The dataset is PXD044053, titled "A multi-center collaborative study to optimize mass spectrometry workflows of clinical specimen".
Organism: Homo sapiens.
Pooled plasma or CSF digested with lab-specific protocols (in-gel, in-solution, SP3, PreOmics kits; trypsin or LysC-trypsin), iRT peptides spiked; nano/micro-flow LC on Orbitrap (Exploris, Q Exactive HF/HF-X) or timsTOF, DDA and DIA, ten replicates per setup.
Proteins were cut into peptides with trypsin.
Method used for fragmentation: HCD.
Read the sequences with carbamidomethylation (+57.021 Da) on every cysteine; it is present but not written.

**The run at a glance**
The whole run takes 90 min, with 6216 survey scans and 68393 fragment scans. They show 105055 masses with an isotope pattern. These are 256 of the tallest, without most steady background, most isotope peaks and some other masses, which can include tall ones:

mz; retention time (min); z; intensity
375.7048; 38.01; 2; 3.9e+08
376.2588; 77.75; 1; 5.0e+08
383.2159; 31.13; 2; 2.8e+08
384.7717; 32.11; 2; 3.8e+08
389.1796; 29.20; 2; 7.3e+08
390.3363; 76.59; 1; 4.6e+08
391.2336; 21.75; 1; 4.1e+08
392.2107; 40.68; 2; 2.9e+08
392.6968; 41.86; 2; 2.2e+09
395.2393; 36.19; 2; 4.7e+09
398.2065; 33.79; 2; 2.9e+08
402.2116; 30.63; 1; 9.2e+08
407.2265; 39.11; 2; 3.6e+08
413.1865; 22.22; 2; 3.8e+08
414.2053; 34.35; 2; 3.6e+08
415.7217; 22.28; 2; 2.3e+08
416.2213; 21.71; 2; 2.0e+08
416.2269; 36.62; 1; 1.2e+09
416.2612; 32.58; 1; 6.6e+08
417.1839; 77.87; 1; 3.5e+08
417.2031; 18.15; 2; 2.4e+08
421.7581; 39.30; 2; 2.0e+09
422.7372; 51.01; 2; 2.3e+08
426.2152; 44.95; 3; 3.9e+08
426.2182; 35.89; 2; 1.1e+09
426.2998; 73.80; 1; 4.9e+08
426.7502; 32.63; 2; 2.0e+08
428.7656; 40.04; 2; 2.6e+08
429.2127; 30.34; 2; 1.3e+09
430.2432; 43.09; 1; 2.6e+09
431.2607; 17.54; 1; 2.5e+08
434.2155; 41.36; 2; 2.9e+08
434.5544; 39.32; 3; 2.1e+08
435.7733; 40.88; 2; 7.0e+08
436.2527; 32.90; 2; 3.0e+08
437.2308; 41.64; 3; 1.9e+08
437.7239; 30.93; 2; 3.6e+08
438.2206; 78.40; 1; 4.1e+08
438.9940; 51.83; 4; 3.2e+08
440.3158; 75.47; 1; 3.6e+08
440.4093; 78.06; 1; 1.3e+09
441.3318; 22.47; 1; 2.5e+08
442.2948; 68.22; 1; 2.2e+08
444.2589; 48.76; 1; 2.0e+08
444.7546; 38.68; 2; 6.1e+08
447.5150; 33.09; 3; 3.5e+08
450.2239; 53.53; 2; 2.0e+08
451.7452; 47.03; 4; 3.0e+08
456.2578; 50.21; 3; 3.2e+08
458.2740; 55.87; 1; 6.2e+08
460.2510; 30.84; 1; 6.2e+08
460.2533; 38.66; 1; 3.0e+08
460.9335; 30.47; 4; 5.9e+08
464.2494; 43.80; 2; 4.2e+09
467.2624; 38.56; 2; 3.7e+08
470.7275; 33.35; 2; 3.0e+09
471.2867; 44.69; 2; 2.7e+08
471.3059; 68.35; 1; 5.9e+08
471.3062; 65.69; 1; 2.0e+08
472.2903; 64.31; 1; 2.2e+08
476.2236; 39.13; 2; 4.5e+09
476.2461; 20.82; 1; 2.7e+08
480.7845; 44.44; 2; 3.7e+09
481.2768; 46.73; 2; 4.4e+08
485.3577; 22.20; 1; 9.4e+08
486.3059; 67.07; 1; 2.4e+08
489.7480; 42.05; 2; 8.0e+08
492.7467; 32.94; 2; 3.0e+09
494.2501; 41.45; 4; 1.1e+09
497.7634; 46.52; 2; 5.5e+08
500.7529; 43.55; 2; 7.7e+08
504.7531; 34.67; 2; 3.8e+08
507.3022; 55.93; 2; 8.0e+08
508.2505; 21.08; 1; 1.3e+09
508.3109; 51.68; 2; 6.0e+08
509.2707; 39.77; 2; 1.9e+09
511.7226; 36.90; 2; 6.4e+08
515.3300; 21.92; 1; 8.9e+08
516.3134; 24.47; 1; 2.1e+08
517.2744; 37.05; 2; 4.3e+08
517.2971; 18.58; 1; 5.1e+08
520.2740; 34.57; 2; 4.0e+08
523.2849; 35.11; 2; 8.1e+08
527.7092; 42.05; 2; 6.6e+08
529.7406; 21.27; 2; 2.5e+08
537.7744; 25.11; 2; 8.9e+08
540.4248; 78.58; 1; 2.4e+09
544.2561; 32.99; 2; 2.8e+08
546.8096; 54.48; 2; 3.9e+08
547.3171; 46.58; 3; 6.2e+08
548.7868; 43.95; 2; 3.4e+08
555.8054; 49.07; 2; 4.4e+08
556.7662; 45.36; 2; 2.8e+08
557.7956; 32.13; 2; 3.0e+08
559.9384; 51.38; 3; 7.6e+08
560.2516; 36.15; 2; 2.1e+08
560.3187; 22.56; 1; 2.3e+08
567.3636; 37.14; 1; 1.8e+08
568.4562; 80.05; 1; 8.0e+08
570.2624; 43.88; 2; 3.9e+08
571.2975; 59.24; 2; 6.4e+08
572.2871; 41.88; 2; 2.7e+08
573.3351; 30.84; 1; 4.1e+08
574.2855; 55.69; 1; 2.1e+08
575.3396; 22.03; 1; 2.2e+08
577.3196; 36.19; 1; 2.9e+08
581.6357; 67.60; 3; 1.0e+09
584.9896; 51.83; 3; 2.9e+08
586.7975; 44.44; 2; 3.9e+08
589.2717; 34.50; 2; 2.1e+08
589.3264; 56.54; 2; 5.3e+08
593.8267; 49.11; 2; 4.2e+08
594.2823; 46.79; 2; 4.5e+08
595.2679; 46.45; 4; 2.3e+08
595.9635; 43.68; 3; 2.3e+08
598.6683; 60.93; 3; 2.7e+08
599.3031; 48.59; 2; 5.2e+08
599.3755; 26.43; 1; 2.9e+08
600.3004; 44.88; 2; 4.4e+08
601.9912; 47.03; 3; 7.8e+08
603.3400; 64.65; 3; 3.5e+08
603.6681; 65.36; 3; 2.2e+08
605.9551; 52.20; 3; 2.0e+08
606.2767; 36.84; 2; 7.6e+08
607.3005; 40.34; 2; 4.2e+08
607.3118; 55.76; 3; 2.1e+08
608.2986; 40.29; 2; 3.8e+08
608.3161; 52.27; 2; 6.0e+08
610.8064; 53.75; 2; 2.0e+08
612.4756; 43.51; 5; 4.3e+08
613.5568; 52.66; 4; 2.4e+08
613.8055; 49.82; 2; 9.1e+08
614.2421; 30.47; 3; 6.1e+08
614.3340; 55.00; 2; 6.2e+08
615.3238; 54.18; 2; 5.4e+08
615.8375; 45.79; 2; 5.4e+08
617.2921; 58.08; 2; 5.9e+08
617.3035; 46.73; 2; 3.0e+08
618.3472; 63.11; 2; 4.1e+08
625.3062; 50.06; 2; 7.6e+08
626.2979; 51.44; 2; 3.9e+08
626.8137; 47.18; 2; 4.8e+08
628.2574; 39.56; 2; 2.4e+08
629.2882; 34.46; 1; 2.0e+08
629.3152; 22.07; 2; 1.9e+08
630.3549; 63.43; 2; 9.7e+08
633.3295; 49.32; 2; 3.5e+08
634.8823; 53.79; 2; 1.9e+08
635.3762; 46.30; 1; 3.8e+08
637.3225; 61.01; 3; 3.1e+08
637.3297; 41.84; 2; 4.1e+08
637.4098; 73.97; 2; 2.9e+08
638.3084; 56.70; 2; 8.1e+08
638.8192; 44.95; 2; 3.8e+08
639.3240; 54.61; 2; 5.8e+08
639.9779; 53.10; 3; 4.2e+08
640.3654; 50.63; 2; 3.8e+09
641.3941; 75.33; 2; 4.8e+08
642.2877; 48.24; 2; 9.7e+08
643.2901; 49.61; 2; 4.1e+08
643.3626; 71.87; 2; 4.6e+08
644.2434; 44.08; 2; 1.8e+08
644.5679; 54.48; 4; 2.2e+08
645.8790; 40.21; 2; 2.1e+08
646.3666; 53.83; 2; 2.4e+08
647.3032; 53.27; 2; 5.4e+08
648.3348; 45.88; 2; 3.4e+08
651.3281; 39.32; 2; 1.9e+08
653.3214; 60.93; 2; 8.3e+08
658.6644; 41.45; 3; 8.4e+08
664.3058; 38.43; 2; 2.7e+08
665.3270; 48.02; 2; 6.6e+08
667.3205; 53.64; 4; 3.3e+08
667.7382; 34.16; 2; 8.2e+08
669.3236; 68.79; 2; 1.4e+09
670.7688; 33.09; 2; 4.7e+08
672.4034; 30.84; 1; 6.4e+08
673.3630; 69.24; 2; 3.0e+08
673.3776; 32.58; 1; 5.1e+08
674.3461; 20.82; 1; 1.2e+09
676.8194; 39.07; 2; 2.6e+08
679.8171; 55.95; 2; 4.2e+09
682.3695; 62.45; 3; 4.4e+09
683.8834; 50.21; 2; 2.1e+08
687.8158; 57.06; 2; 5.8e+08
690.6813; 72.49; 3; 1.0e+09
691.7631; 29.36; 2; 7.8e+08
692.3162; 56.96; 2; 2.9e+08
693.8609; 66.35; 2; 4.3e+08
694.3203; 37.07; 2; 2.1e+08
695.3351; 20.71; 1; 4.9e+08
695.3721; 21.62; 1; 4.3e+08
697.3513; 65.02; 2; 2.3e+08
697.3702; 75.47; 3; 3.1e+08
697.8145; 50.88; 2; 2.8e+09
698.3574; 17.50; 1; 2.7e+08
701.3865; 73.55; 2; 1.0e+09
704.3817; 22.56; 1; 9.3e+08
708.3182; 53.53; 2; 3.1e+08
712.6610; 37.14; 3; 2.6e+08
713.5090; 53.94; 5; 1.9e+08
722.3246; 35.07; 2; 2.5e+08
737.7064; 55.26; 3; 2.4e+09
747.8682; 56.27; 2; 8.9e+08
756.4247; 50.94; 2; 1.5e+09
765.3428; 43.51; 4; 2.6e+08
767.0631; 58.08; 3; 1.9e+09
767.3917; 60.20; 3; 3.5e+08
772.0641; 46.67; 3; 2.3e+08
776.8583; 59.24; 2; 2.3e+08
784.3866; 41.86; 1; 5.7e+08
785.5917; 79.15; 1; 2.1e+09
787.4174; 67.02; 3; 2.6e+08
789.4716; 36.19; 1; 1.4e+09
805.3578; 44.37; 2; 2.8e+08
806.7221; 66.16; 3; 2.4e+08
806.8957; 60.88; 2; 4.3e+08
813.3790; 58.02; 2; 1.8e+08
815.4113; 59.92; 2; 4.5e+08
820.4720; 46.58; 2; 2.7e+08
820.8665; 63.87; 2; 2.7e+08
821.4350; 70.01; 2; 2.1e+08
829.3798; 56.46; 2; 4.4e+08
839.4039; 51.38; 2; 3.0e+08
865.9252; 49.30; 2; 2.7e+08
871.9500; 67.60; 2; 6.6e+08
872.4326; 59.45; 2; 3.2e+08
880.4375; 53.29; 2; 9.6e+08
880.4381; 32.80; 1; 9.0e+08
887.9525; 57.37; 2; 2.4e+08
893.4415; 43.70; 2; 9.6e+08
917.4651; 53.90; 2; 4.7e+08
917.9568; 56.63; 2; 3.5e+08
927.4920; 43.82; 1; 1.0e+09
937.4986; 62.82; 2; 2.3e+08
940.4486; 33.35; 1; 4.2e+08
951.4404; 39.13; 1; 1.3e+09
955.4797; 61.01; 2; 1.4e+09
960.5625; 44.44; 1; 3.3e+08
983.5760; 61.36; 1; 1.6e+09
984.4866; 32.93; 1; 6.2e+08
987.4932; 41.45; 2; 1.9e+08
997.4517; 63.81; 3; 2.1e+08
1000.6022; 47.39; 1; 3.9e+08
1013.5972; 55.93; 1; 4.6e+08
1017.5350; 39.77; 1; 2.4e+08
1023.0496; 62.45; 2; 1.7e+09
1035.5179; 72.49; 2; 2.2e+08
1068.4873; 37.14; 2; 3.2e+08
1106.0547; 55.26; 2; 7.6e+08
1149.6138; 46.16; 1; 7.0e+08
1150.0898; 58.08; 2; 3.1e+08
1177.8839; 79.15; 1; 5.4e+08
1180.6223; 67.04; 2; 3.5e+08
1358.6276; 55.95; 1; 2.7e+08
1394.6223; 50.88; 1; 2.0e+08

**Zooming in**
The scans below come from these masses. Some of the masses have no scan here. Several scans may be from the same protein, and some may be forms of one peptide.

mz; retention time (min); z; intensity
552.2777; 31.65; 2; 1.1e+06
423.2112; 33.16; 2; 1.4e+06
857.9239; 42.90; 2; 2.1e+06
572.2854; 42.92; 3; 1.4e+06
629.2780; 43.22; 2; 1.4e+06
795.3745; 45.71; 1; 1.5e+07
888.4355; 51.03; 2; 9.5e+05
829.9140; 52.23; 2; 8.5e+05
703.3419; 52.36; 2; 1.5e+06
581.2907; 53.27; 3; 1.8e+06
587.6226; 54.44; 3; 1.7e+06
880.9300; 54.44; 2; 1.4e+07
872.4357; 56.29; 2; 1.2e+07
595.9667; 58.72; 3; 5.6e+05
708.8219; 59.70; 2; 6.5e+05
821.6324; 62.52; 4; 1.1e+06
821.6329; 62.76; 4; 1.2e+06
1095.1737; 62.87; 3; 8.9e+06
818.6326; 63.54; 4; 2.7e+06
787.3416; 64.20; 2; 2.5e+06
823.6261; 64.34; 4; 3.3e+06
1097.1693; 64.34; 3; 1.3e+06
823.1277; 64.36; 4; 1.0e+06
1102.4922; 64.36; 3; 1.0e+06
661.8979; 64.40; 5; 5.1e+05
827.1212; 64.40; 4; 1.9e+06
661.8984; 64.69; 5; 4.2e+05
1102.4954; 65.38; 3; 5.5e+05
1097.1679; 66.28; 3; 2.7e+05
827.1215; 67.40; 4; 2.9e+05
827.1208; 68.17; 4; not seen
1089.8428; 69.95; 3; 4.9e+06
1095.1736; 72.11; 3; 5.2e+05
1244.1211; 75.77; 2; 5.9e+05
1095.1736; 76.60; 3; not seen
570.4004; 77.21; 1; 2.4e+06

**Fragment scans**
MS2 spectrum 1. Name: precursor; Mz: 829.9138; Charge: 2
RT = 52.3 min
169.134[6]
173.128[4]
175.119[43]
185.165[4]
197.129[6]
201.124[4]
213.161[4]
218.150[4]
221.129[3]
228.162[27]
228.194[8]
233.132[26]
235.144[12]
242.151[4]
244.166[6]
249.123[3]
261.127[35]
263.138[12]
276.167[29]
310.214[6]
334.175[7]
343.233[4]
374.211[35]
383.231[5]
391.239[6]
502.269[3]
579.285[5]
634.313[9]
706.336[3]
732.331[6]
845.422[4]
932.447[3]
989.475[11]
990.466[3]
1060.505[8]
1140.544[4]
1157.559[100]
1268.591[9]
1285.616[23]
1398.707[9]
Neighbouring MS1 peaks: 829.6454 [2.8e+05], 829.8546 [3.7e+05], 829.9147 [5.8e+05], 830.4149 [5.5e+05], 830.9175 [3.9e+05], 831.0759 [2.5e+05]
Best hit: M(+15.99)LLQPAGSLGSYSYR (prob. 99%)
Labelled peaks: 1157.559 y11; 175.119 y1; 261.127 b2; 374.211 b3; 233.132 a2; 1285.616 y12; 989.475 y9; 634.313 y12-18^2; 1398.707 y13; 1268.591 y12-17; 1060.505 y10; 732.331 y6; 310.214 b3-64; 197.129 b2-64; 579.285 y11^2; 845.422 y7; 242.151 int. LQ; 173.128 int. SL-28; 201.124 int. SL; 502.269 b4; 932.447 y8

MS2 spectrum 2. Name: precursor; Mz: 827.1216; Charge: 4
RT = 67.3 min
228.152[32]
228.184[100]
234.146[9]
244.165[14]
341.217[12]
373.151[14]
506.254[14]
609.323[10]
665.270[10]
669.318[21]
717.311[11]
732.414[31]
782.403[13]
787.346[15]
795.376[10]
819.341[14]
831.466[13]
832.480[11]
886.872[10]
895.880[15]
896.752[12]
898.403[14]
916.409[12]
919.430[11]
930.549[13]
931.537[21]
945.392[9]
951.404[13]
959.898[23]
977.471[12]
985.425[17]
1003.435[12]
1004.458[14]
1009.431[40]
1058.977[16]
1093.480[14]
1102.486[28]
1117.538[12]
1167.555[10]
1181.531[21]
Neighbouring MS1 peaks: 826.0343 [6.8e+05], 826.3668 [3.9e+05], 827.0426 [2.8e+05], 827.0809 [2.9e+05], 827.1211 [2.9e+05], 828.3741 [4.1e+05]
Best hit: SPHWGSTYSVSVVETDYDQYALLYSQGSK with a potassium ion in place of a proton (+37.956 Da); the site is not settled (prob. 40%)
Labelled peaks: 1009.431 y17^2; 1102.486 b10; 959.898 y16^2; 669.318 y6; 985.425 b9-18; 1058.977 y18^2; 787.346 y13^2; 506.254 y5; 1093.480 y19-18^2; 782.403 y7; 951.404 y16-17^2; 916.409 b8; 1003.435 b9; 886.872 y15-17^2; 234.146 y2

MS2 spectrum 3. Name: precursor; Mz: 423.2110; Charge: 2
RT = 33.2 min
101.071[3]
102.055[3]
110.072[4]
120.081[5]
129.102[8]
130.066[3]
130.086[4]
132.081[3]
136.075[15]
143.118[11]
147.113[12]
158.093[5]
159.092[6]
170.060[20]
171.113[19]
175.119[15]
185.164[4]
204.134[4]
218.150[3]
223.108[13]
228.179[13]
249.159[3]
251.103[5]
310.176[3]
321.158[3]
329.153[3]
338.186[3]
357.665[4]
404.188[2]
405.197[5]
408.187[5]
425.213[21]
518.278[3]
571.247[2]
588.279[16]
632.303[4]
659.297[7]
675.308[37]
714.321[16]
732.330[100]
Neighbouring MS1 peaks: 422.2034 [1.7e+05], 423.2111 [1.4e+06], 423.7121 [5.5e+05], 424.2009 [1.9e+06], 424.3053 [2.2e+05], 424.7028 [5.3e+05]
Best hit: LGSYSYR (prob. 99%)
Labelled peaks: 732.330 y6; 675.308 y5; 425.213 y3; 171.113 b2; 588.279 y4; 714.321 y6-18; 175.119 y1; 136.075 Imm-Y; 223.108 int. SY-28; 143.118 a2; 251.103 int. SY; 158.093 y1-17; 408.187 y3-17; 357.665 y6-18^2; 329.153 y5-18^2; 321.158 y2-17; 338.186 y2; 571.247 y4-17

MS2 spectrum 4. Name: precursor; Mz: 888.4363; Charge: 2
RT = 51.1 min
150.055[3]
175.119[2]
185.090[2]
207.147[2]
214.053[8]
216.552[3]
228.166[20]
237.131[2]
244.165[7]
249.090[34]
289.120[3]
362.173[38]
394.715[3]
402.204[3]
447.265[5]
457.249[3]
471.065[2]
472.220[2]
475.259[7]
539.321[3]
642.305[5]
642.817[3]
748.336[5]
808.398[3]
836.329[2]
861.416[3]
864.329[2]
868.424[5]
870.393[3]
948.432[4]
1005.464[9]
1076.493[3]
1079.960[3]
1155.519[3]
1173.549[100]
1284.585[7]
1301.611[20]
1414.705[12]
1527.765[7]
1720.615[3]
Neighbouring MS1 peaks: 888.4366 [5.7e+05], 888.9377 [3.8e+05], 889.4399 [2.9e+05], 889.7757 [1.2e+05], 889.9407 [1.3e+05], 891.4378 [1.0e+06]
Best hit: no confident match

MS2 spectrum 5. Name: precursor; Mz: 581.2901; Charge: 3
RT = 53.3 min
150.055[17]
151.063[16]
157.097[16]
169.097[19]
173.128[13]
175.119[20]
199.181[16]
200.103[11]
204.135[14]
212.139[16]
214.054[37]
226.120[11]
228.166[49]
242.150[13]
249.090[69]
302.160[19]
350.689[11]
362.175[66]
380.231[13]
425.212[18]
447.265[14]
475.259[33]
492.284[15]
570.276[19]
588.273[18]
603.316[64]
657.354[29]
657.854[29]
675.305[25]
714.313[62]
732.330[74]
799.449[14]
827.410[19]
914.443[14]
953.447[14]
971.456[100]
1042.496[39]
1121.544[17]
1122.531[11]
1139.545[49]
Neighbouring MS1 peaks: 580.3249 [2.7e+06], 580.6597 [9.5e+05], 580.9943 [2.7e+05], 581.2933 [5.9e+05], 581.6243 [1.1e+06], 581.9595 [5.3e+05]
Best hit: no confident match

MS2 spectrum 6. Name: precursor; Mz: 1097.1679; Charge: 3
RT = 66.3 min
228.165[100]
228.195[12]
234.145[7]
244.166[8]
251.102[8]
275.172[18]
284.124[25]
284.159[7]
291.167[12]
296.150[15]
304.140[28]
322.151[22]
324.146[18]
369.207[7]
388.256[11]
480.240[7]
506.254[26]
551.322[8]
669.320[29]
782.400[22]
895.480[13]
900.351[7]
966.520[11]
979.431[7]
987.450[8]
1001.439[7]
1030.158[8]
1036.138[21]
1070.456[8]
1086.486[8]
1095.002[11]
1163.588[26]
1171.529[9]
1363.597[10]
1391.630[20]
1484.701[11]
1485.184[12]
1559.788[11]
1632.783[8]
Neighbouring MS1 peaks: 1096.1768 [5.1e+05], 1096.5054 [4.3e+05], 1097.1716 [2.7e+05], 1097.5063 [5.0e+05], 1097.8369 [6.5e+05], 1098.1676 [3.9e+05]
Best hit: SPHWGSTYSVSVVETDYDQYALLYSQGSK + a sodium ion in place of a proton (+21.982 Da) (site open) (prob. 40%)
Labelled peaks: 669.320 y6; 304.140 b3-18; 506.254 y5; 782.400 y7; 322.151 b3; 1391.630 y25^2; 895.480 y8; 291.167 y3; 1484.701 y26^2; 966.520 y9; 1171.529 b11-18; 1632.783 y14-18; 1001.439 y17^2; 234.145 y2

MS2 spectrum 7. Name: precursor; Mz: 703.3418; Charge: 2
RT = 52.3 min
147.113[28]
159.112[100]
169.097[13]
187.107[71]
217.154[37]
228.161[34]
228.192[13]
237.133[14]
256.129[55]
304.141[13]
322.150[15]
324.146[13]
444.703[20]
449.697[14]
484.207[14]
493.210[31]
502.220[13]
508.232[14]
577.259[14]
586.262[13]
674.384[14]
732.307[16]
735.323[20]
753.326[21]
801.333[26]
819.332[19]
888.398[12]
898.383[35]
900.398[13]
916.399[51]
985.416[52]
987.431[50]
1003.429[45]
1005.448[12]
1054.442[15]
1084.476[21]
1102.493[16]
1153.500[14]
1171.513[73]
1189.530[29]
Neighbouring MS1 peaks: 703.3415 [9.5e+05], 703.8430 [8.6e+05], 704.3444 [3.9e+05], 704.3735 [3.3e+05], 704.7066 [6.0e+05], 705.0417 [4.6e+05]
Best hit: SPHWGSTYSVSVV (prob. 99%)
Labelled peaks: 159.112 int. SV-28; 1171.513 b11-18; 187.107 int. SV; 985.416 b9-18; 916.399 b8; 1003.429 b9; 217.154 y2; 898.383 b8-18; 493.210 b9-18^2; 1189.530 b11; 1084.476 b10-18; 753.326 b7; 735.323 b7-18; 1102.493 b10; 322.150 b3; 449.697 b8-18^2; 508.232 b4; 324.146 int. HW; 502.220 b9^2; 304.141 b3-18; 169.097 int. SV-18; 586.262 b11-18^2; 888.398 a8

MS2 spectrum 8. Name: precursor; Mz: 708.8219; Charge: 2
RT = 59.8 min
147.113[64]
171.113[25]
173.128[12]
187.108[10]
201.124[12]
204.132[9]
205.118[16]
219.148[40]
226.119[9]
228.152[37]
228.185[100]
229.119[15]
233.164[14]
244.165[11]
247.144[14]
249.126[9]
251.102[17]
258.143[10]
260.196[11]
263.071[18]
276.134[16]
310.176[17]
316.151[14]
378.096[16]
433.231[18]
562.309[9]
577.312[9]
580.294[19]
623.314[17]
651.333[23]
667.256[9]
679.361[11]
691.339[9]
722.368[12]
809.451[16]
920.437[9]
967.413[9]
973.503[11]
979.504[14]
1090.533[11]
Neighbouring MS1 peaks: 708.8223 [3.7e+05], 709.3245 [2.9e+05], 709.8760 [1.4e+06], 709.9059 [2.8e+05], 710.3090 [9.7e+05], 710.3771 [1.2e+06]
Best hit: none found

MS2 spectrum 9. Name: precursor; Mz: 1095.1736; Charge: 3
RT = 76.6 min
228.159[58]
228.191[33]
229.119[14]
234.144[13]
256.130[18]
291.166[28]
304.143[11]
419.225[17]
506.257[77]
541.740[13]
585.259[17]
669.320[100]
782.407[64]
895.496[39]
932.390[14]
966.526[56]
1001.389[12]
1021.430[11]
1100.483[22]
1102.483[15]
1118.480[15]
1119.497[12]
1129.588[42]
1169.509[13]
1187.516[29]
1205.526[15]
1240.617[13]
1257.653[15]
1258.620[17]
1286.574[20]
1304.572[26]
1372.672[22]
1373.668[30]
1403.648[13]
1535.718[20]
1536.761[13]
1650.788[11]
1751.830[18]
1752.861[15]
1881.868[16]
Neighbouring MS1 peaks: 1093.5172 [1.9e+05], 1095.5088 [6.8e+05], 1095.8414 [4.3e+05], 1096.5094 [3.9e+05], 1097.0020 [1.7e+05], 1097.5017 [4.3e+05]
Best hit: SPHW(+15.99)GSTYSVSVVETDYDQYALLYSQGSK (prob. 65%) or SP(+15.99)HWGSTYSVSVVETDYDQYALLYSQGSK (prob. 5%)
Labelled peaks (first sequence): 669.320 y6; 506.257 y5; 782.407 y7; 966.526 y9; 1129.588 y10; 895.496 y8; 1373.668 y12 iso1; 1187.516 b11-18; 291.166 y3; 1304.572 b12; 1372.672 y12; 1100.483 b10-18; 1286.574 b12-18; 1535.718 y13; 1751.830 y15; 419.225 y4; 1205.526 b11; 1257.653 y11; 1118.480 b10; 932.390 b8; 229.119 int. VE; 234.144 y2; 1240.617 y11-17; 1403.648 b13; 304.143 b3-18; 1650.788 y14

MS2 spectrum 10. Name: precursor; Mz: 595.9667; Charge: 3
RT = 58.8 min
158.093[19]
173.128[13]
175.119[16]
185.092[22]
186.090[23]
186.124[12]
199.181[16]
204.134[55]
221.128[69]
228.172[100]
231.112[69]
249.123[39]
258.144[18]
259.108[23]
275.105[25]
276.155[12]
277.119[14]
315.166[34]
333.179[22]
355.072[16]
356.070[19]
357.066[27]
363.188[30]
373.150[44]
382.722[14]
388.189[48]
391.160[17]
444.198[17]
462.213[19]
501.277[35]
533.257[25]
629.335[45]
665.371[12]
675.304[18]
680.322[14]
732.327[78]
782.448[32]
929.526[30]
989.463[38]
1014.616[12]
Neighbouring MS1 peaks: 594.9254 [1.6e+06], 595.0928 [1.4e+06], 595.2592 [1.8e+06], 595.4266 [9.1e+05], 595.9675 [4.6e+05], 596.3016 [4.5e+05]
Relative to scan 1, the neutral mass is about 127.07 Da heavier. Recurring here: that scan's y1, y6 and y9. Shifted by that mass: that scan's b2 to 388.189 (b3 here), b3 to 501.277 (b4 here), b4 to 629.335 (b5 here).
Best hit: (+26.02)-TM(+15.99)LLQPAGSLGSYSYR (prob. 90%)
Labelled peaks: 732.327 y6; 388.189 b3; 629.335 b5; 989.463 y9; 501.277 b4; 315.166 int. GSLG; 275.105 b2; 158.093 y1-17; 258.144 int. GSL; 675.304 y5; 175.119 y1

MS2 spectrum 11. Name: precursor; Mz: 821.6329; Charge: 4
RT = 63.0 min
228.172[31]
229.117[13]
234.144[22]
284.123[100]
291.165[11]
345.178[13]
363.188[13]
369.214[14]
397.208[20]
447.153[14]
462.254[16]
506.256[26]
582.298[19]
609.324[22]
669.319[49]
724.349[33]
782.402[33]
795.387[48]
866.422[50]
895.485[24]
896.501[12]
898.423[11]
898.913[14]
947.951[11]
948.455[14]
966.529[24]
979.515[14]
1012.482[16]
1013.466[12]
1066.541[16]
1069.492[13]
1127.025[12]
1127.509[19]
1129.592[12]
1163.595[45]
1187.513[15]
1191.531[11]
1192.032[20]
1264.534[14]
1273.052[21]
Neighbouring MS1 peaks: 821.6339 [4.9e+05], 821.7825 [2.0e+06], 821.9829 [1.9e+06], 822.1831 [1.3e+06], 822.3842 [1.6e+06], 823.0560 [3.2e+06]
Best hit: SPHW(+15.99)GSTYSVSVVETDYDQYALLYSQGSK (prob. 25%) or SP(+15.99)HWGSTYSVSVVETDYDQYALLYSQGSK (prob. 10%)
Labelled peaks (first sequence): 669.319 y6; 782.402 y7; 506.256 y5; 895.485 y8; 966.529 y9; 234.144 y2; 1187.513 b11-18; 1129.592 y10; 291.165 y3

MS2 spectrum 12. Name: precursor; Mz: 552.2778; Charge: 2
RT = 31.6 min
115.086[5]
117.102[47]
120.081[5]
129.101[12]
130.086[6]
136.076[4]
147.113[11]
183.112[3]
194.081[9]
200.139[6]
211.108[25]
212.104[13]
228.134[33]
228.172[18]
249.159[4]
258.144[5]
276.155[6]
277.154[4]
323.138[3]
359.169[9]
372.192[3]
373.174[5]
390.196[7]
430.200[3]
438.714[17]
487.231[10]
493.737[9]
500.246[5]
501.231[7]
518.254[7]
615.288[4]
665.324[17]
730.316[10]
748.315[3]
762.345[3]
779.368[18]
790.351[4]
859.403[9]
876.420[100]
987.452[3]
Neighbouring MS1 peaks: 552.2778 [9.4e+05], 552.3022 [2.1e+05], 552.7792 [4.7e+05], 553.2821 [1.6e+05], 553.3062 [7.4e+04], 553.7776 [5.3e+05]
Best hit: VQPNFQQDK (prob. 99%)
Labelled peaks: 876.420 y7; 228.134 b2; 211.108 b2-17; 779.368 y6; 438.714 y7^2; 665.324 y5; 212.104 int. PN; 129.101 y1-18; 147.113 y1; 487.231 int. QPNF; 730.316 int. PNFQQD; 359.169 int. PNF; 493.737 y8-18^2; 518.254 y4; 501.231 y4-17; 390.196 y3; 200.139 a2; 130.086 y1-17; 120.081 Imm-F; 500.246 y4-18; 373.174 y3-17; 615.288 int. PNFQQ; 430.200 y7-17^2; 987.452 y8-17; 762.345 y6-17

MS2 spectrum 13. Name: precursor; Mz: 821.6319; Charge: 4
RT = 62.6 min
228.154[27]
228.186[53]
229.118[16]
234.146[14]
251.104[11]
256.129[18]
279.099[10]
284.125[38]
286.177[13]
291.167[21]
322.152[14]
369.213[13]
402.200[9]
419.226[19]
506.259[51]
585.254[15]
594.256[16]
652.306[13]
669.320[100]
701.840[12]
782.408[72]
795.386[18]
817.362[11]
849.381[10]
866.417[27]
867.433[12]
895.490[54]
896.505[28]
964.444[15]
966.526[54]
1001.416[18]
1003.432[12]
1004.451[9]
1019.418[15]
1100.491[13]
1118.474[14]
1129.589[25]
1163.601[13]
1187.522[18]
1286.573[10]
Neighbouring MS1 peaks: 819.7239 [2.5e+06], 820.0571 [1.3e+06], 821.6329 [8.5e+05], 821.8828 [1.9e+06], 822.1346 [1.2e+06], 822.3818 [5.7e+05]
Best hit: SPHW(+15.99)GSTYSVSVVETDYDQYALLYSQGSK (prob. 35%)
Labelled peaks: 669.320 y6; 782.408 y7; 895.490 y8; 966.526 y9; 506.259 y5; 1129.589 y10; 291.167 y3; 419.226 y4; 1001.416 b9-18; 1187.522 b11-18; 594.256 b11-18^2; 229.118 int. VE; 1019.418 b9; 234.146 y2; 322.152 b3; 286.177 int. VSV; 1100.491 b10-18; 251.104 int. YS; 279.099 int. DY; 1286.573 b12-18; 402.200 y4-17

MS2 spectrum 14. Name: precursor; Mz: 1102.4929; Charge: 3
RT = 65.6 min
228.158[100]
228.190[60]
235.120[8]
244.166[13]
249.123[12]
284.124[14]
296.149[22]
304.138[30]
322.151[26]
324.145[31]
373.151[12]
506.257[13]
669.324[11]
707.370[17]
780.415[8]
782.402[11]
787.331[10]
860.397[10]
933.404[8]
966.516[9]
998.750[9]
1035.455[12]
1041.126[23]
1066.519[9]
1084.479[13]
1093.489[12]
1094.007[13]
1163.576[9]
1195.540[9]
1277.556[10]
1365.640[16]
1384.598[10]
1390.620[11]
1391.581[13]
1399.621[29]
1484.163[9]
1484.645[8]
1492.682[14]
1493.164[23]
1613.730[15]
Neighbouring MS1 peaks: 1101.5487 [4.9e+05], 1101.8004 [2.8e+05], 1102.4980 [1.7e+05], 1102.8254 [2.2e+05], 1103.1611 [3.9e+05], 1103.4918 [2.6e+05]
Best hit: SPHWGSTYSVSVVETDYDQYALLYSQGSK and a calcium ion in place of two protons (+37.947 Da), position not fixed by the fragments (prob. 40%)
Labelled peaks: 304.138 b3-18; 1399.621 y25^2; 322.151 b3; 1041.126 y27^3; 1492.682 y26^2; 1391.581 b24-18^2; 1084.479 b10-18; 506.257 y5; 1093.489 y19-18^2; 782.402 y7; 1390.620 y25-18^2; 669.324 y6; 787.331 y13^2; 966.516 y9; 1484.163 y26-17^2; 1195.540 y21^2

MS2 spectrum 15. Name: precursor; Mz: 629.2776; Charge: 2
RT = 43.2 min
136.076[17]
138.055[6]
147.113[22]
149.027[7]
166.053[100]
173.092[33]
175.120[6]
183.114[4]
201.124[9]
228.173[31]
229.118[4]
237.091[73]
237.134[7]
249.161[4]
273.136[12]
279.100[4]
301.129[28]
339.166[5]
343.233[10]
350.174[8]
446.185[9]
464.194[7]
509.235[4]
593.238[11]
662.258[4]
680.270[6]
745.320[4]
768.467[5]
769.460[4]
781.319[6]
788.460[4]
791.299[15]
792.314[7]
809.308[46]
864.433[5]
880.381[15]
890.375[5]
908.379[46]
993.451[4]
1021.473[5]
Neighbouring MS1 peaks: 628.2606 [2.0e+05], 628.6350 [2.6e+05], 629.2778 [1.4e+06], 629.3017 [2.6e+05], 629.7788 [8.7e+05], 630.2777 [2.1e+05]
Best hit: HYYESEVLAM(+15.99) (prob. 99%)
Labelled peaks: 166.053 y1; 237.091 y2; 809.308 b6; 908.379 b7; 173.092 y2-64; 301.129 b2; 136.076 Imm-Y; 791.299 b6-18; 880.381 a7; 273.136 a2; 593.238 b4; 446.185 b3-18; 201.124 int. EV-28; 350.174 y3; 464.194 b3; 680.270 b5; 781.319 a6; 1021.473 b8; 890.375 b7-18; 662.258 b5-18; 229.118 int. EV

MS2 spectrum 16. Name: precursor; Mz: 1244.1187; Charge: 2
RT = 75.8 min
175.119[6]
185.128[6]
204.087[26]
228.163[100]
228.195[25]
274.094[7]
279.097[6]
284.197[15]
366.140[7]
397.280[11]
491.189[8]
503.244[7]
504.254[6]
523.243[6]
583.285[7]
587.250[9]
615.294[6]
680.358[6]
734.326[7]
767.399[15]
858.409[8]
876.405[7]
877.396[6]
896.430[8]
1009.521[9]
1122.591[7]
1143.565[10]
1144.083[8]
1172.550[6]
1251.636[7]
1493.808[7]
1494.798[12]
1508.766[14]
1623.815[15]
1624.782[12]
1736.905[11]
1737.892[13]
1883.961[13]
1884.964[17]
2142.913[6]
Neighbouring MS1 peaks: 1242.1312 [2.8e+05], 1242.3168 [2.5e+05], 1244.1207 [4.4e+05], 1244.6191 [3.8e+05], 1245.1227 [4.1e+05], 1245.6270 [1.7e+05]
Best hit: TM(+15.99)GNALFLDGSLELLESFSADIK (prob. 99%)
Labelled peaks: 1884.964 y17 iso1; 1623.815 y15; 767.399 y7; 1508.766 y14; 1883.961 y17; 1736.905 y16; 1009.521 y9; 587.250 b6-17; 491.189 b5; 896.430 y8; 734.326 b7-17; 1122.591 y10; 1251.636 y11; 680.358 y6

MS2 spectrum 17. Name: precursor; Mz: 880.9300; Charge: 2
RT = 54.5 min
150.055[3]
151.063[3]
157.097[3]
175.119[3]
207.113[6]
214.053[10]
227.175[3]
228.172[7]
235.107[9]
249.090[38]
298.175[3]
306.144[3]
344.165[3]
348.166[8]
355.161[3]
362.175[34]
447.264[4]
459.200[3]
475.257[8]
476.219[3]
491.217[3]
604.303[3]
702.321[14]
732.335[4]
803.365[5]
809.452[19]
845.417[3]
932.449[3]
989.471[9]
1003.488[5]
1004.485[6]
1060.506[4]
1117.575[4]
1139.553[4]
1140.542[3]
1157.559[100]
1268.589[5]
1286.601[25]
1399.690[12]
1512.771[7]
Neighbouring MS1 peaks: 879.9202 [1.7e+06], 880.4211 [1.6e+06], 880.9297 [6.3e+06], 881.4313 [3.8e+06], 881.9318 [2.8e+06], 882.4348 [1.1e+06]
Against scan 10, the neutral mass is about 25.03 Da lighter. Recurring here: that scan's y1, y6 and y9. Moved by the same mass: that scan's b5 to 604.303.
Best hit: TM(+15.99)LLQ(+0.98)PAGSLGSYSYR (prob. 99%)
Labelled peaks: 1157.559 y11; 249.090 b2; 362.175 b3; 1286.601 y12; 1399.690 y13; 989.471 y9; 475.257 b4; 1512.771 y14; 1268.589 y12-18; 732.335 y6; 447.264 a4; 1139.553 y11-18; 1060.506 y10; 355.161 int. Q(+0.98)PAG; 604.303 b5; 1140.542 y11-17; 932.449 y8; 175.119 y1; 845.417 y7; 227.175 int. LL; 298.175 b3-64; 344.165 b3-18

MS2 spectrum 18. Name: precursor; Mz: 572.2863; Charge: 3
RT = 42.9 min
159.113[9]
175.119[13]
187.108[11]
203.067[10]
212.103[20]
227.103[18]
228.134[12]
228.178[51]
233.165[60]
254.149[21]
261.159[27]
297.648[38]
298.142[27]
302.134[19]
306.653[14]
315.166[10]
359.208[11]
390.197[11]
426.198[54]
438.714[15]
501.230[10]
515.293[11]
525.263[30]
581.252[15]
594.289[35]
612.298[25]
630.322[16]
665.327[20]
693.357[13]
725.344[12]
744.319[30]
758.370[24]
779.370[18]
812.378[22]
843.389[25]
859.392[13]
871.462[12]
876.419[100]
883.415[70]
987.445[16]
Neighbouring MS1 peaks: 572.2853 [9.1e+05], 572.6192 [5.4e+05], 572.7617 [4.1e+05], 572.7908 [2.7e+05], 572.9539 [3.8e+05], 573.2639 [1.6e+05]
Compared with scan 12, the neutral mass is about 611.30 Da heavier. Shared peaks include that scan's y3, y5, y6, y7 and y7^2.
Best hit: PEAQVSVQPNFQQDK (prob. 99%)
Labelled peaks: 876.419 y7; 426.198 b4; 594.289 b6-18; 525.263 b5; 298.142 b3; 612.298 b6; 665.327 y5; 212.103 int. PN; 227.103 b2; 779.370 y6; 987.445 y8-17; 438.714 y7^2; 859.392 y7-17; 693.357 b7-18; 228.134 int. QV; 390.197 y3; 187.108 int. VS; 501.230 y4-17; 315.166 int. QVS; 159.113 int. VS-28

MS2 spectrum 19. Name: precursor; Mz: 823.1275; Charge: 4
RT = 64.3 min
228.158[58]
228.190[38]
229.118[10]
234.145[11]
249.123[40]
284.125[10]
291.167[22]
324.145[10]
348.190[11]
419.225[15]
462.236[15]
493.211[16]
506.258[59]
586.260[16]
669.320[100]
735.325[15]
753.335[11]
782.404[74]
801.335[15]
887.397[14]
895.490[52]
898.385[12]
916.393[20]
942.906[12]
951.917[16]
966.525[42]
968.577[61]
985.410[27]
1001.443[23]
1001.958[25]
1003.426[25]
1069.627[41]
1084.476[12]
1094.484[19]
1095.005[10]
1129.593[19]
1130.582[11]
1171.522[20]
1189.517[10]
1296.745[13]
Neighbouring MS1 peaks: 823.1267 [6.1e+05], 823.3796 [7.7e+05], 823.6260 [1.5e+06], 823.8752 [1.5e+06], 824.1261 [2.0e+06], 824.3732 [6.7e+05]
Against scan 7, the neutral mass is about 1883.81 Da heavier. Recurring here: scan 7's b7, b8, b9 and b11.
Best hit: SPHWGSTYSVSVVETDYDQYALLYSQGSK, carrying a sodium ion in place of a proton (+21.982 Da) at an undetermined site (prob. 90%)
Labelled peaks: 669.320 y6; 782.404 y7; 506.258 y5; 895.490 y8; 966.525 y9; 985.410 b9-18; 1003.426 b9; 291.167 y3; 916.393 b8; 1171.522 b11-18; 1129.593 y10; 493.211 b9-18^2; 586.260 b11-18^2; 951.917 y16^2; 735.325 b7-18; 419.225 y4; 887.397 y15^2; 1084.476 b10-18; 942.906 y16-18^2; 898.385 b8-18; 234.145 y2; 753.335 b7; 348.190 int. YAL; 229.118 int. VE; 1189.517 b11; 324.145 int. HW

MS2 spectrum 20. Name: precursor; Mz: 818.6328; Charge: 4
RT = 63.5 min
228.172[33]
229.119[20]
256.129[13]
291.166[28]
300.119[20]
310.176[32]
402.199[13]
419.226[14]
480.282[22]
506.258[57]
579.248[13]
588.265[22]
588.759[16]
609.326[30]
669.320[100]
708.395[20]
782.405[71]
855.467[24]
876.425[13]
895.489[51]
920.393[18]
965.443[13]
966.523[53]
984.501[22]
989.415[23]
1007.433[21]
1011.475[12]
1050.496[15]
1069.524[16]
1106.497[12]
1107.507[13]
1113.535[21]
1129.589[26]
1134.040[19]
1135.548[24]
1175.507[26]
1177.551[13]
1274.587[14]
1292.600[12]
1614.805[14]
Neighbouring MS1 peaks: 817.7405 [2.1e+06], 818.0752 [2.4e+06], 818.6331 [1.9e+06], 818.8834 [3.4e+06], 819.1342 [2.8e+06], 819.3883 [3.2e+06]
Best hit: SPHW(+3.99)GSTYSVSVVETDYDQYALLYSQGSK (prob. 35%)
Labelled peaks: 669.320 y6; 782.405 y7; 506.258 y5; 966.523 y9; 895.489 y8; 291.166 y3; 1129.589 y10; 1175.507 b11-18; 989.415 b9-18; 588.265 b11-18^2; 1007.433 b9; 229.119 int. VE; 920.393 b8; 419.226 y4; 1274.587 b12-18; 1107.507 b10 iso1; 402.199 y4-17; 1106.497 b10; 1292.600 b12

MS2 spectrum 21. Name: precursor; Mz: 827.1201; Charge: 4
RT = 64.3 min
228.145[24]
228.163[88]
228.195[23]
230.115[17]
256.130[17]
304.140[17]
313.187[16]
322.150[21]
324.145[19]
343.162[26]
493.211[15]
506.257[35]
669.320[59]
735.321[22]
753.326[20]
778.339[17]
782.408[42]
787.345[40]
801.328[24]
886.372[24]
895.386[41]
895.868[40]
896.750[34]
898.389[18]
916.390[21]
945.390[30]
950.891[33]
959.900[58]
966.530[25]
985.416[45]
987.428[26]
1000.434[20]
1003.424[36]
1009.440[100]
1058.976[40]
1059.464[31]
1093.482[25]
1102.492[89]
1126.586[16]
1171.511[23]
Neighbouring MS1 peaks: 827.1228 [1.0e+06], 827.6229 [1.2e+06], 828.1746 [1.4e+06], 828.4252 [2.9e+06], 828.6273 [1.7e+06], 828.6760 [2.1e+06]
Against scan 19, this peptide measures about 15.97 Da heavier. Recurring here: that scan's b7, b8, b9, y5, y6, y7 and y9. Shifted by that mass, divided by the ion's charge: scan 19's y15^2 to 895.386, y16^2 to 959.900.
Best hit: SPHWGSTYSVSVVETDYDQYALLYSQGSK with a calcium ion in place of two protons (+37.947 Da) (unlocalised) (prob. 90%)
Labelled peaks: 1009.440 y17^2; 1102.492 b10; 669.320 y6; 959.900 y16^2; 985.416 b9-18; 782.408 y7; 895.386 y15^2; 1058.976 y18^2; 787.345 y13^2; 1003.424 b9; 506.257 y5; 950.891 y16-18^2; 966.530 y9; 1093.482 y19-18^2; 886.372 y15-18^2; 1171.511 b11-18; 735.321 b7-18; 322.150 b3; 916.390 b8; 753.326 b7; 1000.434 y17-18^2; 324.145 int. HW; 898.389 b8-18; 778.339 y13-18^2; 304.140 b3-18; 493.211 b9-18^2

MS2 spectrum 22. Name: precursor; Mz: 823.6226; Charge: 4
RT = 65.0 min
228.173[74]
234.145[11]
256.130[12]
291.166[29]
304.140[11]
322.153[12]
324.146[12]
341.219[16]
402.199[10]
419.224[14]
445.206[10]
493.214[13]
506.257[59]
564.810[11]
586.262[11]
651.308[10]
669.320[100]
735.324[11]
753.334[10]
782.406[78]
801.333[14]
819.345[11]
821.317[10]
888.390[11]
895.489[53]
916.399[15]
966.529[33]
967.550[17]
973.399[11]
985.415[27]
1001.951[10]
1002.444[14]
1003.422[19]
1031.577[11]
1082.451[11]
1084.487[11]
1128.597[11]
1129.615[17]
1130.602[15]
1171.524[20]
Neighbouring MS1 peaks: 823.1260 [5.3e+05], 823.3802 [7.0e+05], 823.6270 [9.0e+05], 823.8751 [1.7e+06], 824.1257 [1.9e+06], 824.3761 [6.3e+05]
Relative to scan 19, this peptide measures about 1.98 Da heavier. The peaks in common include that scan's y2, y3, y4, y5, y6, y7, y8 and y9. Shifted by that mass, divided by the ion's charge: that scan's y15^2 to 888.390.
Best hit: SPHWGSTYSVSVVETDYDQYALLYSQGSK with an aluminium ion in place of three protons (+23.958 Da); the site is not settled (prob. 90%)
Labelled peaks: 669.320 y6; 782.406 y7; 506.257 y5; 895.489 y8; 966.529 y9; 291.166 y3; 985.415 b9-18; 1171.524 b11-18; 1003.422 b9; 916.399 b8; 419.224 y4; 1002.444 y17^2; 493.214 b9-18^2; 322.153 b3; 324.146 int. HW; 735.324 b7-18; 1084.487 b10-18; 234.145 y2; 304.140 b3-18; 586.262 b11-18^2; 888.390 y15^2; 402.199 y4-17; 651.308 y6-18; 753.334 b7

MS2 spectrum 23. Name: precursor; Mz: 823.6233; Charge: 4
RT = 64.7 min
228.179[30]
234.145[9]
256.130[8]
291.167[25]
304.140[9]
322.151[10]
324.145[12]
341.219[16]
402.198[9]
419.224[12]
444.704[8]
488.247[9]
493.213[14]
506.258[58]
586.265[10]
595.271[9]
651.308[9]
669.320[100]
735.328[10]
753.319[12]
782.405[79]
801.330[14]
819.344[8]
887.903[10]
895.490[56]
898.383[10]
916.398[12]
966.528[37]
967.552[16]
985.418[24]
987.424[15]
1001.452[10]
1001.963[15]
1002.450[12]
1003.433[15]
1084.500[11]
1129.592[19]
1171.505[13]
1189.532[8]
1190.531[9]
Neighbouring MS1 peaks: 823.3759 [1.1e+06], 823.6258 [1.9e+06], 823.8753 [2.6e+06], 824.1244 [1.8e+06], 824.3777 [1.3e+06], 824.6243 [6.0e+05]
The same precursor as scan 22 and at about the same time. A modification may sit on another residue here, which would move the fragments between the two sites. Recurring here: that scan's y3, y4, y5, y6, y7, y8, y9 and y17^2.
Best hit: SPHWGSTYSVSVVETDYDQYALLYSQGSK plus an aluminium ion in place of three protons (+23.958 Da), site not determined (prob. 90%)
Labelled peaks: 669.320 y6; 782.405 y7; 506.258 y5; 895.490 y8; 966.528 y9; 291.167 y3; 985.418 b9-18; 1129.592 y10; 1003.433 b9; 493.213 b9-18^2; 1171.505 b11-18; 916.398 b8; 419.224 y4; 324.145 int. HW; 1002.450 y17^2; 1084.500 b10-18; 735.328 b7-18; 898.383 b8-18; 586.265 b11-18^2; 322.151 b3; 595.271 b11^2; 304.140 b3-18; 488.247 y5-18; 402.198 y4-17; 651.308 y6-18; 1190.531 b11 iso1; 234.145 y2; 1189.532 b11

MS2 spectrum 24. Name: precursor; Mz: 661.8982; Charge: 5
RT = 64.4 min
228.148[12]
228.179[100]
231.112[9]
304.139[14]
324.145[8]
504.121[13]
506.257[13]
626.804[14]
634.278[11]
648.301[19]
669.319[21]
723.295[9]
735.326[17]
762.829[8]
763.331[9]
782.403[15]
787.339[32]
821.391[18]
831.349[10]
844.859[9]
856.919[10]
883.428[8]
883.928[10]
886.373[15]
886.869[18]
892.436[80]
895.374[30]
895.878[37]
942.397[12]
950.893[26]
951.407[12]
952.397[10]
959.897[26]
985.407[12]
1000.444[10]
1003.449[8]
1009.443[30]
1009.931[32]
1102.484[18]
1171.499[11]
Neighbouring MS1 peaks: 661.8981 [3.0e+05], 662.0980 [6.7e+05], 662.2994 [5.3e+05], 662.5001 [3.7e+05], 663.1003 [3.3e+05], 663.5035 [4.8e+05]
Best hit: SPHWGSTYSVSVVETDYDQYALLYSQGSK, carrying a calcium ion in place of two protons (+37.947 Da) at an undetermined site (prob. 40%)
Labelled peaks: 895.878 y15^2 iso1; 787.339 y13^2; 895.374 y15^2; 1009.443 y17^2; 959.897 y16^2; 950.893 y16-18^2; 669.319 y6; 1102.484 b10; 886.869 y15-17^2; 735.326 b7-18; 782.403 y7; 886.373 y15-18^2; 304.139 b3-18; 506.257 y5; 951.407 y16-17^2; 985.407 b9-18; 1171.499 b11-18; 634.278 b6-18; 1000.444 y17-18^2; 844.859 y14^2; 324.145 int. HW

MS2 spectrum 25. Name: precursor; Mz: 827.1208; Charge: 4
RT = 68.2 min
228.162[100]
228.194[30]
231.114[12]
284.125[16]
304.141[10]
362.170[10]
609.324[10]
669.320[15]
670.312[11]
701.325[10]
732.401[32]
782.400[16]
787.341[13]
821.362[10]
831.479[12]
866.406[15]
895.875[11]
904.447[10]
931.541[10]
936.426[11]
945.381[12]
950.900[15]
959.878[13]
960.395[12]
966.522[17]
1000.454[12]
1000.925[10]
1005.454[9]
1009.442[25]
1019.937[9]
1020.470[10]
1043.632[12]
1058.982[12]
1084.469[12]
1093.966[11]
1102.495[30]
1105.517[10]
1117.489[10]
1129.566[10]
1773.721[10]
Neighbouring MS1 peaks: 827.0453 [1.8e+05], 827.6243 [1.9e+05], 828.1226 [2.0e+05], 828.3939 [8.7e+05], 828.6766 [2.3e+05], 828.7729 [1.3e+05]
Best hit: SPHWGSTYSVSVVETDYDQYALLYSQGSK, carrying a calcium ion in place of two protons (+37.947 Da) at an undetermined site (prob. 40%)
Labelled peaks: 1102.495 b10; 1009.442 y17^2; 966.522 y9; 782.400 y7; 950.900 y16-18^2; 669.320 y6; 787.341 y13^2; 1058.982 y18^2; 1084.469 b10-18; 1093.966 y19-17^2; 1129.566 y10; 304.141 b3-18; 1000.925 y17-17^2

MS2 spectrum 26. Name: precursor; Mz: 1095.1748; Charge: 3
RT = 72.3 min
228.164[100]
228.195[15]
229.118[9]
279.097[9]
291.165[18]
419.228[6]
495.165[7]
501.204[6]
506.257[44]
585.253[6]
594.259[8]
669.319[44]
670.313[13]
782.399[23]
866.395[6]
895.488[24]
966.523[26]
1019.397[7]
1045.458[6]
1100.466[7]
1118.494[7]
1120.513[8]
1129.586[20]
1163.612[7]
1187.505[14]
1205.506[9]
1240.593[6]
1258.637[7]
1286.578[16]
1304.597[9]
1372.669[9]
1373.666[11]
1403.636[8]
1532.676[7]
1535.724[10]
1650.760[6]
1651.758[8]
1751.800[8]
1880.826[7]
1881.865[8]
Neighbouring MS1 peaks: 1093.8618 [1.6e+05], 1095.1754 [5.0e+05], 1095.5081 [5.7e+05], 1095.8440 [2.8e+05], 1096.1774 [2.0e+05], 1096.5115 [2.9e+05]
Best hit: SPHW(+15.99)GSTYSVSVVETDYDQYALLYSQGSK (prob. 45%) or SP(+15.99)HWGSTYSVSVVETDYDQYALLYSQGSK (prob. 20%) or SPH(+15.99)WGSTYSVSVVETDYDQYALLYSQGSK (prob. 5%)
Labelled peaks (first sequence): 506.257 y5; 669.319 y6; 966.523 y9; 895.488 y8; 782.399 y7; 1129.586 y10; 291.165 y3; 1286.578 b12-18; 1187.505 b11-18; 1373.666 y12 iso1; 1535.724 y13; 1205.506 b11; 1372.669 y12; 229.118 int. VE; 1304.597 b12; 279.097 int. DY; 594.259 b11-18^2; 1751.800 y15; 1651.758 y14 iso1; 1403.636 b13; 1100.466 b10-18; 1532.676 b14; 1118.494 b10; 1880.826 y16; 419.228 y4; 1650.760 y14; 501.204 b9-18^2

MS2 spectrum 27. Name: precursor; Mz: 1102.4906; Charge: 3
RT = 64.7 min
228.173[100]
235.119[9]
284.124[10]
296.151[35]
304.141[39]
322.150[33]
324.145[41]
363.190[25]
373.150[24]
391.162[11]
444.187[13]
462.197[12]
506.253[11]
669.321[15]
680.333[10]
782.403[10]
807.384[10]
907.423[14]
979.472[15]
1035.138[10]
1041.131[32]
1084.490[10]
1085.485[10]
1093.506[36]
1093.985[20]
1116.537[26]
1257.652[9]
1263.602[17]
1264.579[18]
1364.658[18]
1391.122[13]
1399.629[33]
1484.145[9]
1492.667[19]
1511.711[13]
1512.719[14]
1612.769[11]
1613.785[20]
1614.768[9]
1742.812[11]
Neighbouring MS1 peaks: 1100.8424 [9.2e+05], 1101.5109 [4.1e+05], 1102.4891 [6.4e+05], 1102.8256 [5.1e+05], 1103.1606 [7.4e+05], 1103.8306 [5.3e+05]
Best hit: SPHWGSTYSVSVVETDYDQYALLYSQGSK with a calcium ion in place of two protons (+37.947 Da); the site is not settled (prob. 40%)
Labelled peaks: 304.141 b3-18; 322.150 b3; 1399.629 y25^2; 1041.131 y27^3; 1093.985 y19-17^2; 1492.667 y26^2; 669.321 y6; 1391.122 y25-17^2; 506.253 y5; 782.403 y7; 1085.485 b10-18 iso1; 1084.490 b10-18; 1484.145 y26-17^2; 1257.652 y11

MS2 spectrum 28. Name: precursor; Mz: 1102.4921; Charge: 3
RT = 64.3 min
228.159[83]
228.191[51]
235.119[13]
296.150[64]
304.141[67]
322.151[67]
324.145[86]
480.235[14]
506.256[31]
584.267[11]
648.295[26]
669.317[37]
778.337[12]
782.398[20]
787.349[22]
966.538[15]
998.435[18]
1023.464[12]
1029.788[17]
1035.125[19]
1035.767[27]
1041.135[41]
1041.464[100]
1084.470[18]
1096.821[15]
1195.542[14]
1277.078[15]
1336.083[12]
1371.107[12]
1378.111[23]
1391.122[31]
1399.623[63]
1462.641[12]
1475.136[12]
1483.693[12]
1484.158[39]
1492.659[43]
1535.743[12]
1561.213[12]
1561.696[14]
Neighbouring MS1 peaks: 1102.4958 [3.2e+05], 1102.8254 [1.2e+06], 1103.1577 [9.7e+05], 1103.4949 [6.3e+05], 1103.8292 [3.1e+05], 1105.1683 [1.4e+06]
Same neutral mass and time as scan 21, whose b3, y5, y6, y7, y9 and y13^2 are here too. So it is probably the same peptide, although on its own this scan gives no match.
Best hit: unidentified

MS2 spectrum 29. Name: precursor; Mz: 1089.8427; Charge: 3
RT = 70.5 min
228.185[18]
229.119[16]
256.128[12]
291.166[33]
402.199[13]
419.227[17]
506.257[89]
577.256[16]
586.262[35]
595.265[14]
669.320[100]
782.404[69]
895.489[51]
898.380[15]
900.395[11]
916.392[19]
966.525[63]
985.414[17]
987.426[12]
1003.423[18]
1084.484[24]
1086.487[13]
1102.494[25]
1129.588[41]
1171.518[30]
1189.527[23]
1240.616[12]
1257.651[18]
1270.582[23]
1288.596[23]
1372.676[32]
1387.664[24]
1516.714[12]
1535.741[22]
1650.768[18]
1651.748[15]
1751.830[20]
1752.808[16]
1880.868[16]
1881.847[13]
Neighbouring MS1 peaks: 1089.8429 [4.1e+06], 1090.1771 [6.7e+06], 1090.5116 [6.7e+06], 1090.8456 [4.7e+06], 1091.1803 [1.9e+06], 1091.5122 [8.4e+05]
Against scan 19, this peptide measures about 21.97 Da lighter. Recurring here: that scan's y3, y4, y5, y6, y7, y8, y9 and y10.
Best hit: SPHWGSTYSVSVVETDYDQYALLYSQGSK (prob. 99%)
Labelled peaks: 669.320 y6; 506.257 y5; 782.404 y7; 966.525 y9; 895.489 y8; 1129.588 y10; 586.262 b11-18^2; 291.166 y3; 1372.676 y12; 1171.518 b11-18; 1102.494 b10; 1084.484 b10-18; 1387.664 b13; 1189.527 b11; 1270.582 b12-18; 1288.596 b12; 1535.741 y13; 916.392 b8; 1257.651 y11; 1003.423 b9; 1650.768 y14; 419.227 y4; 985.414 b9-18; 229.119 int. VE; 1880.868 y16; 898.380 b8-18; 595.265 b11^2; 402.199 y4-17; 1516.714 b14; 1240.616 y11-17

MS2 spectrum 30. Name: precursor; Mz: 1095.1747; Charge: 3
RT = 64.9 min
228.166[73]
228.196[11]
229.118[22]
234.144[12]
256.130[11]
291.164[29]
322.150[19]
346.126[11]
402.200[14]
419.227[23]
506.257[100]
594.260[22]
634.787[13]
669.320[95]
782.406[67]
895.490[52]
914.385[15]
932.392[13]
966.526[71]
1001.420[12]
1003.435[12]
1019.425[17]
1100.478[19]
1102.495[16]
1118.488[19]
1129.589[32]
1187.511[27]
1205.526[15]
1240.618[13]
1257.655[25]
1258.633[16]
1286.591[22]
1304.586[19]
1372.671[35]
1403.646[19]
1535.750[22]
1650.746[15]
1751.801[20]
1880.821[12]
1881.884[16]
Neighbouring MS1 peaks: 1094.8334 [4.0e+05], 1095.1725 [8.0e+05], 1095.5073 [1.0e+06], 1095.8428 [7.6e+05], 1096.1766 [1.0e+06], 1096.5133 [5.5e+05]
Relative to scan 29, this peptide measures about 16.00 Da heavier. Shared peaks include that scan's y7, y8, y9, y10, y11, y12, y13 and y14. Shifted by that mass: scan 29's b8 to 932.392, b9 to 1019.425, b10 to 1118.488, b11 to 1205.526, b12 to 1304.586.
Best hit: SPHW(+15.99)GSTYSVSVVETDYDQYALLYSQGSK (prob. 65%)
Labelled peaks: 506.257 y5; 669.320 y6; 966.526 y9; 782.406 y7; 895.490 y8; 1372.671 y12; 1129.589 y10; 291.164 y3; 1187.511 b11-18; 1257.655 y11; 419.227 y4; 1286.591 b12-18; 1535.750 y13; 229.118 int. VE; 594.260 b11-18^2; 1751.801 y15; 1100.478 b10-18; 1304.586 b12; 1403.646 b13; 322.150 b3; 1118.488 b10; 1019.425 b9; 1205.526 b11; 1650.746 y14; 914.385 b8-18; 402.200 y4-17; 932.392 b8; 1240.618 y11-17; 1001.420 b9-18; 1880.821 y16; 234.144 y2; 346.126 int. ETD

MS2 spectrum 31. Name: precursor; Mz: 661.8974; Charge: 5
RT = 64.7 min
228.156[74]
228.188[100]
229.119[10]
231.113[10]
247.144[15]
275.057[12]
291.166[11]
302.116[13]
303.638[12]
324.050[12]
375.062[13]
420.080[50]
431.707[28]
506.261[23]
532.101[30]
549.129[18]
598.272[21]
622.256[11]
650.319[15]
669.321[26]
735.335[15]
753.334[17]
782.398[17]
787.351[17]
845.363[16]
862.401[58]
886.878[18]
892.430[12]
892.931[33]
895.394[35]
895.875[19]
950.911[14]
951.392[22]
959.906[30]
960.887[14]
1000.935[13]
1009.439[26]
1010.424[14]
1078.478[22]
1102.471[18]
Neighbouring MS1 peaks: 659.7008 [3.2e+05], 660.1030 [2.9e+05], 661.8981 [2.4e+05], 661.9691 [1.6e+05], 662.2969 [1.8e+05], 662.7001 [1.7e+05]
Best hit: SPHWGSTYSVSVVETDYDQYALLYSQGSK with a calcium ion in place of two protons (+37.947 Da) (unlocalised) (prob. 40%)
Labelled peaks: 895.394 y15^2; 959.906 y16^2; 1009.439 y17^2; 669.321 y6; 506.261 y5; 951.392 y16-17^2; 1102.471 y19^2; 886.878 y15-17^2; 753.334 b7; 782.398 y7; 787.351 y13^2; 735.335 b7-18; 950.911 y16-18^2; 1000.935 y17-17^2; 291.166 y3

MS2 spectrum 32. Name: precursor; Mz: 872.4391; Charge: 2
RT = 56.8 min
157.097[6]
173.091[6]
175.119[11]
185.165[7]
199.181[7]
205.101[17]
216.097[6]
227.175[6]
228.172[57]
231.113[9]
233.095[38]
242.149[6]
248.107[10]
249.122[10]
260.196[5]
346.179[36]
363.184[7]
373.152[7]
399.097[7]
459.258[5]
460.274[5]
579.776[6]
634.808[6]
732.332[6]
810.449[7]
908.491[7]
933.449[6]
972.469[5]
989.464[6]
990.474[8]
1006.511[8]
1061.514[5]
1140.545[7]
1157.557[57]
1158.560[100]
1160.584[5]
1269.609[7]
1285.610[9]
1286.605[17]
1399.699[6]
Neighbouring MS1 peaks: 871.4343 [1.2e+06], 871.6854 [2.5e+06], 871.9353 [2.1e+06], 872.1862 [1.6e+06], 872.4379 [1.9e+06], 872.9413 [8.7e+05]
Relative to scan 17, this peptide measures about 16.98 Da lighter. The peaks in common include scan 17's y1, y6, y9 and y11.
Best hit: TMLLQPAGSLGSYSYR (prob. 90%)
Labelled peaks: 1157.557 y11; 233.095 b2; 346.179 b3; 205.101 a2; 175.119 y1; 1285.610 y12; 1140.545 y11-17; 732.332 y6; 216.097 int. AGS; 989.464 y9; 459.258 b4

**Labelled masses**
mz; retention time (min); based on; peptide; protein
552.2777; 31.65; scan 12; VQPNFQQDK; PTGDS
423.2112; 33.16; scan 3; LGSYSYR; PTGDS
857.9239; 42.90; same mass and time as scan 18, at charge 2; PEAQVSVQPNFQQDK; PTGDS
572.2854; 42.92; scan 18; PEAQVSVQPNFQQDK; PTGDS
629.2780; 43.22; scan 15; HYYESEVLAM(+15.99); SERPINA6
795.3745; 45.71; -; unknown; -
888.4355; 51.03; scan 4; unknown; -
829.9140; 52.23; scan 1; M(+15.99)LLQPAGSLGSYSYR; PTGDS
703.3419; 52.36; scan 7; SPHWGSTYSVSVV; PTGDS
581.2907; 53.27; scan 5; unknown; -
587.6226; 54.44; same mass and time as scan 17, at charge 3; TM(+15.99)LLQ(+0.98)PAGSLGSYSYR; PTGDS
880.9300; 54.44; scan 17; TM(+15.99)LLQ(+0.98)PAGSLGSYSYR; PTGDS
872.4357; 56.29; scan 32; TMLLQPAGSLGSYSYR; PTGDS
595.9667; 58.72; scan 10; (+26.02)-TM(+15.99)LLQPAGSLGSYSYR; PTGDS
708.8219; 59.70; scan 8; unknown; -
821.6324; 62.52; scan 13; SPHW(+15.99)GSTYSVSVVETDYDQYALLYSQGSK (only a guess); PTGDS, if the peptide is right
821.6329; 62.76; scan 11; SPHW(+15.99)GSTYSVSVVETDYDQYALLYSQGSK (only a guess); PTGDS, if the peptide is right
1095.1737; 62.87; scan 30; SPHW(+15.99)GSTYSVSVVETDYDQYALLYSQGSK (uncertain); PTGDS, if the peptide is right
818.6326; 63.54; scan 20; SPHW(+3.99)GSTYSVSVVETDYDQYALLYSQGSK (only a guess); PTGDS, if the peptide is right
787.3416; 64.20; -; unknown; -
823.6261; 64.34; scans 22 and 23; SPHWGSTYSVSVVETDYDQYALLYSQGSK + an aluminium ion in place of three protons (+23.958 Da) (site open); PTGDS
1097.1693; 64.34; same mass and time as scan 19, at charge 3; SPHWGSTYSVSVVETDYDQYALLYSQGSK + a sodium ion in place of a proton (+21.982 Da) (site open); PTGDS
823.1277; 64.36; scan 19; SPHWGSTYSVSVVETDYDQYALLYSQGSK with a sodium ion in place of a proton (+21.982 Da) (unlocalised); PTGDS
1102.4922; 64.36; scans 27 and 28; SPHWGSTYSVSVVETDYDQYALLYSQGSK and a calcium ion in place of two protons (+37.947 Da), position not fixed by the fragments (only a guess); PTGDS, if the peptide is right
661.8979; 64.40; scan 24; SPHWGSTYSVSVVETDYDQYALLYSQGSK, carrying a calcium ion in place of two protons (+37.947 Da) at an undetermined site (only a guess); PTGDS, if the peptide is right
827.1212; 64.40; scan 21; SPHWGSTYSVSVVETDYDQYALLYSQGSK + a calcium ion in place of two protons (+37.947 Da) (site open); PTGDS
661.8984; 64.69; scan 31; SPHWGSTYSVSVVETDYDQYALLYSQGSK, carrying a calcium ion in place of two protons (+37.947 Da) at an undetermined site (only a guess); PTGDS, if the peptide is right
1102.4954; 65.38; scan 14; SPHWGSTYSVSVVETDYDQYALLYSQGSK plus a calcium ion in place of two protons (+37.947 Da), site not determined (only a guess); PTGDS, if the peptide is right
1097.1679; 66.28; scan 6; SPHWGSTYSVSVVETDYDQYALLYSQGSK and a sodium ion in place of a proton (+21.982 Da), position not fixed by the fragments (only a guess); PTGDS, if the peptide is right
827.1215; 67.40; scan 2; SPHWGSTYSVSVVETDYDQYALLYSQGSK with a potassium ion in place of a proton (+37.956 Da) (unlocalised) (only a guess); PTGDS, if the peptide is right
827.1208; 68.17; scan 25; SPHWGSTYSVSVVETDYDQYALLYSQGSK plus a calcium ion in place of two protons (+37.947 Da), site not determined (only a guess); PTGDS, if the peptide is right
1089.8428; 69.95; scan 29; SPHWGSTYSVSVVETDYDQYALLYSQGSK; PTGDS
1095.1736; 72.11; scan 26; SPHW(+15.99)GSTYSVSVVETDYDQYALLYSQGSK (only a guess); PTGDS, if the peptide is right
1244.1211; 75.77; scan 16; TM(+15.99)GNALFLDGSLELLESFSADIK; SERPINA6
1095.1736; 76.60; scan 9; SPHW(+15.99)GSTYSVSVVETDYDQYALLYSQGSK (uncertain); PTGDS, if the peptide is right
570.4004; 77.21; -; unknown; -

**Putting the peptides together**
- Scans 1, 3, 7, 10, 12, 17, 18, 19, 21, 22, 23, 29 and 32: 7 peptides of Prostaglandin-H2 D-isomerase (PTGDS, P41222). These scans cover residues 24-38 and 93-137 of its 190 residues. Scans 2, 6, 9, 11, 13, 14, 20, 24, 25, 26, 27, 30 and 31 may belong here too.
- Scans 15 and 16: 2 peptides of Corticosteroid-binding globulin (SERPINA6, P08185). These scans cover residues 126-158 of its 405 residues.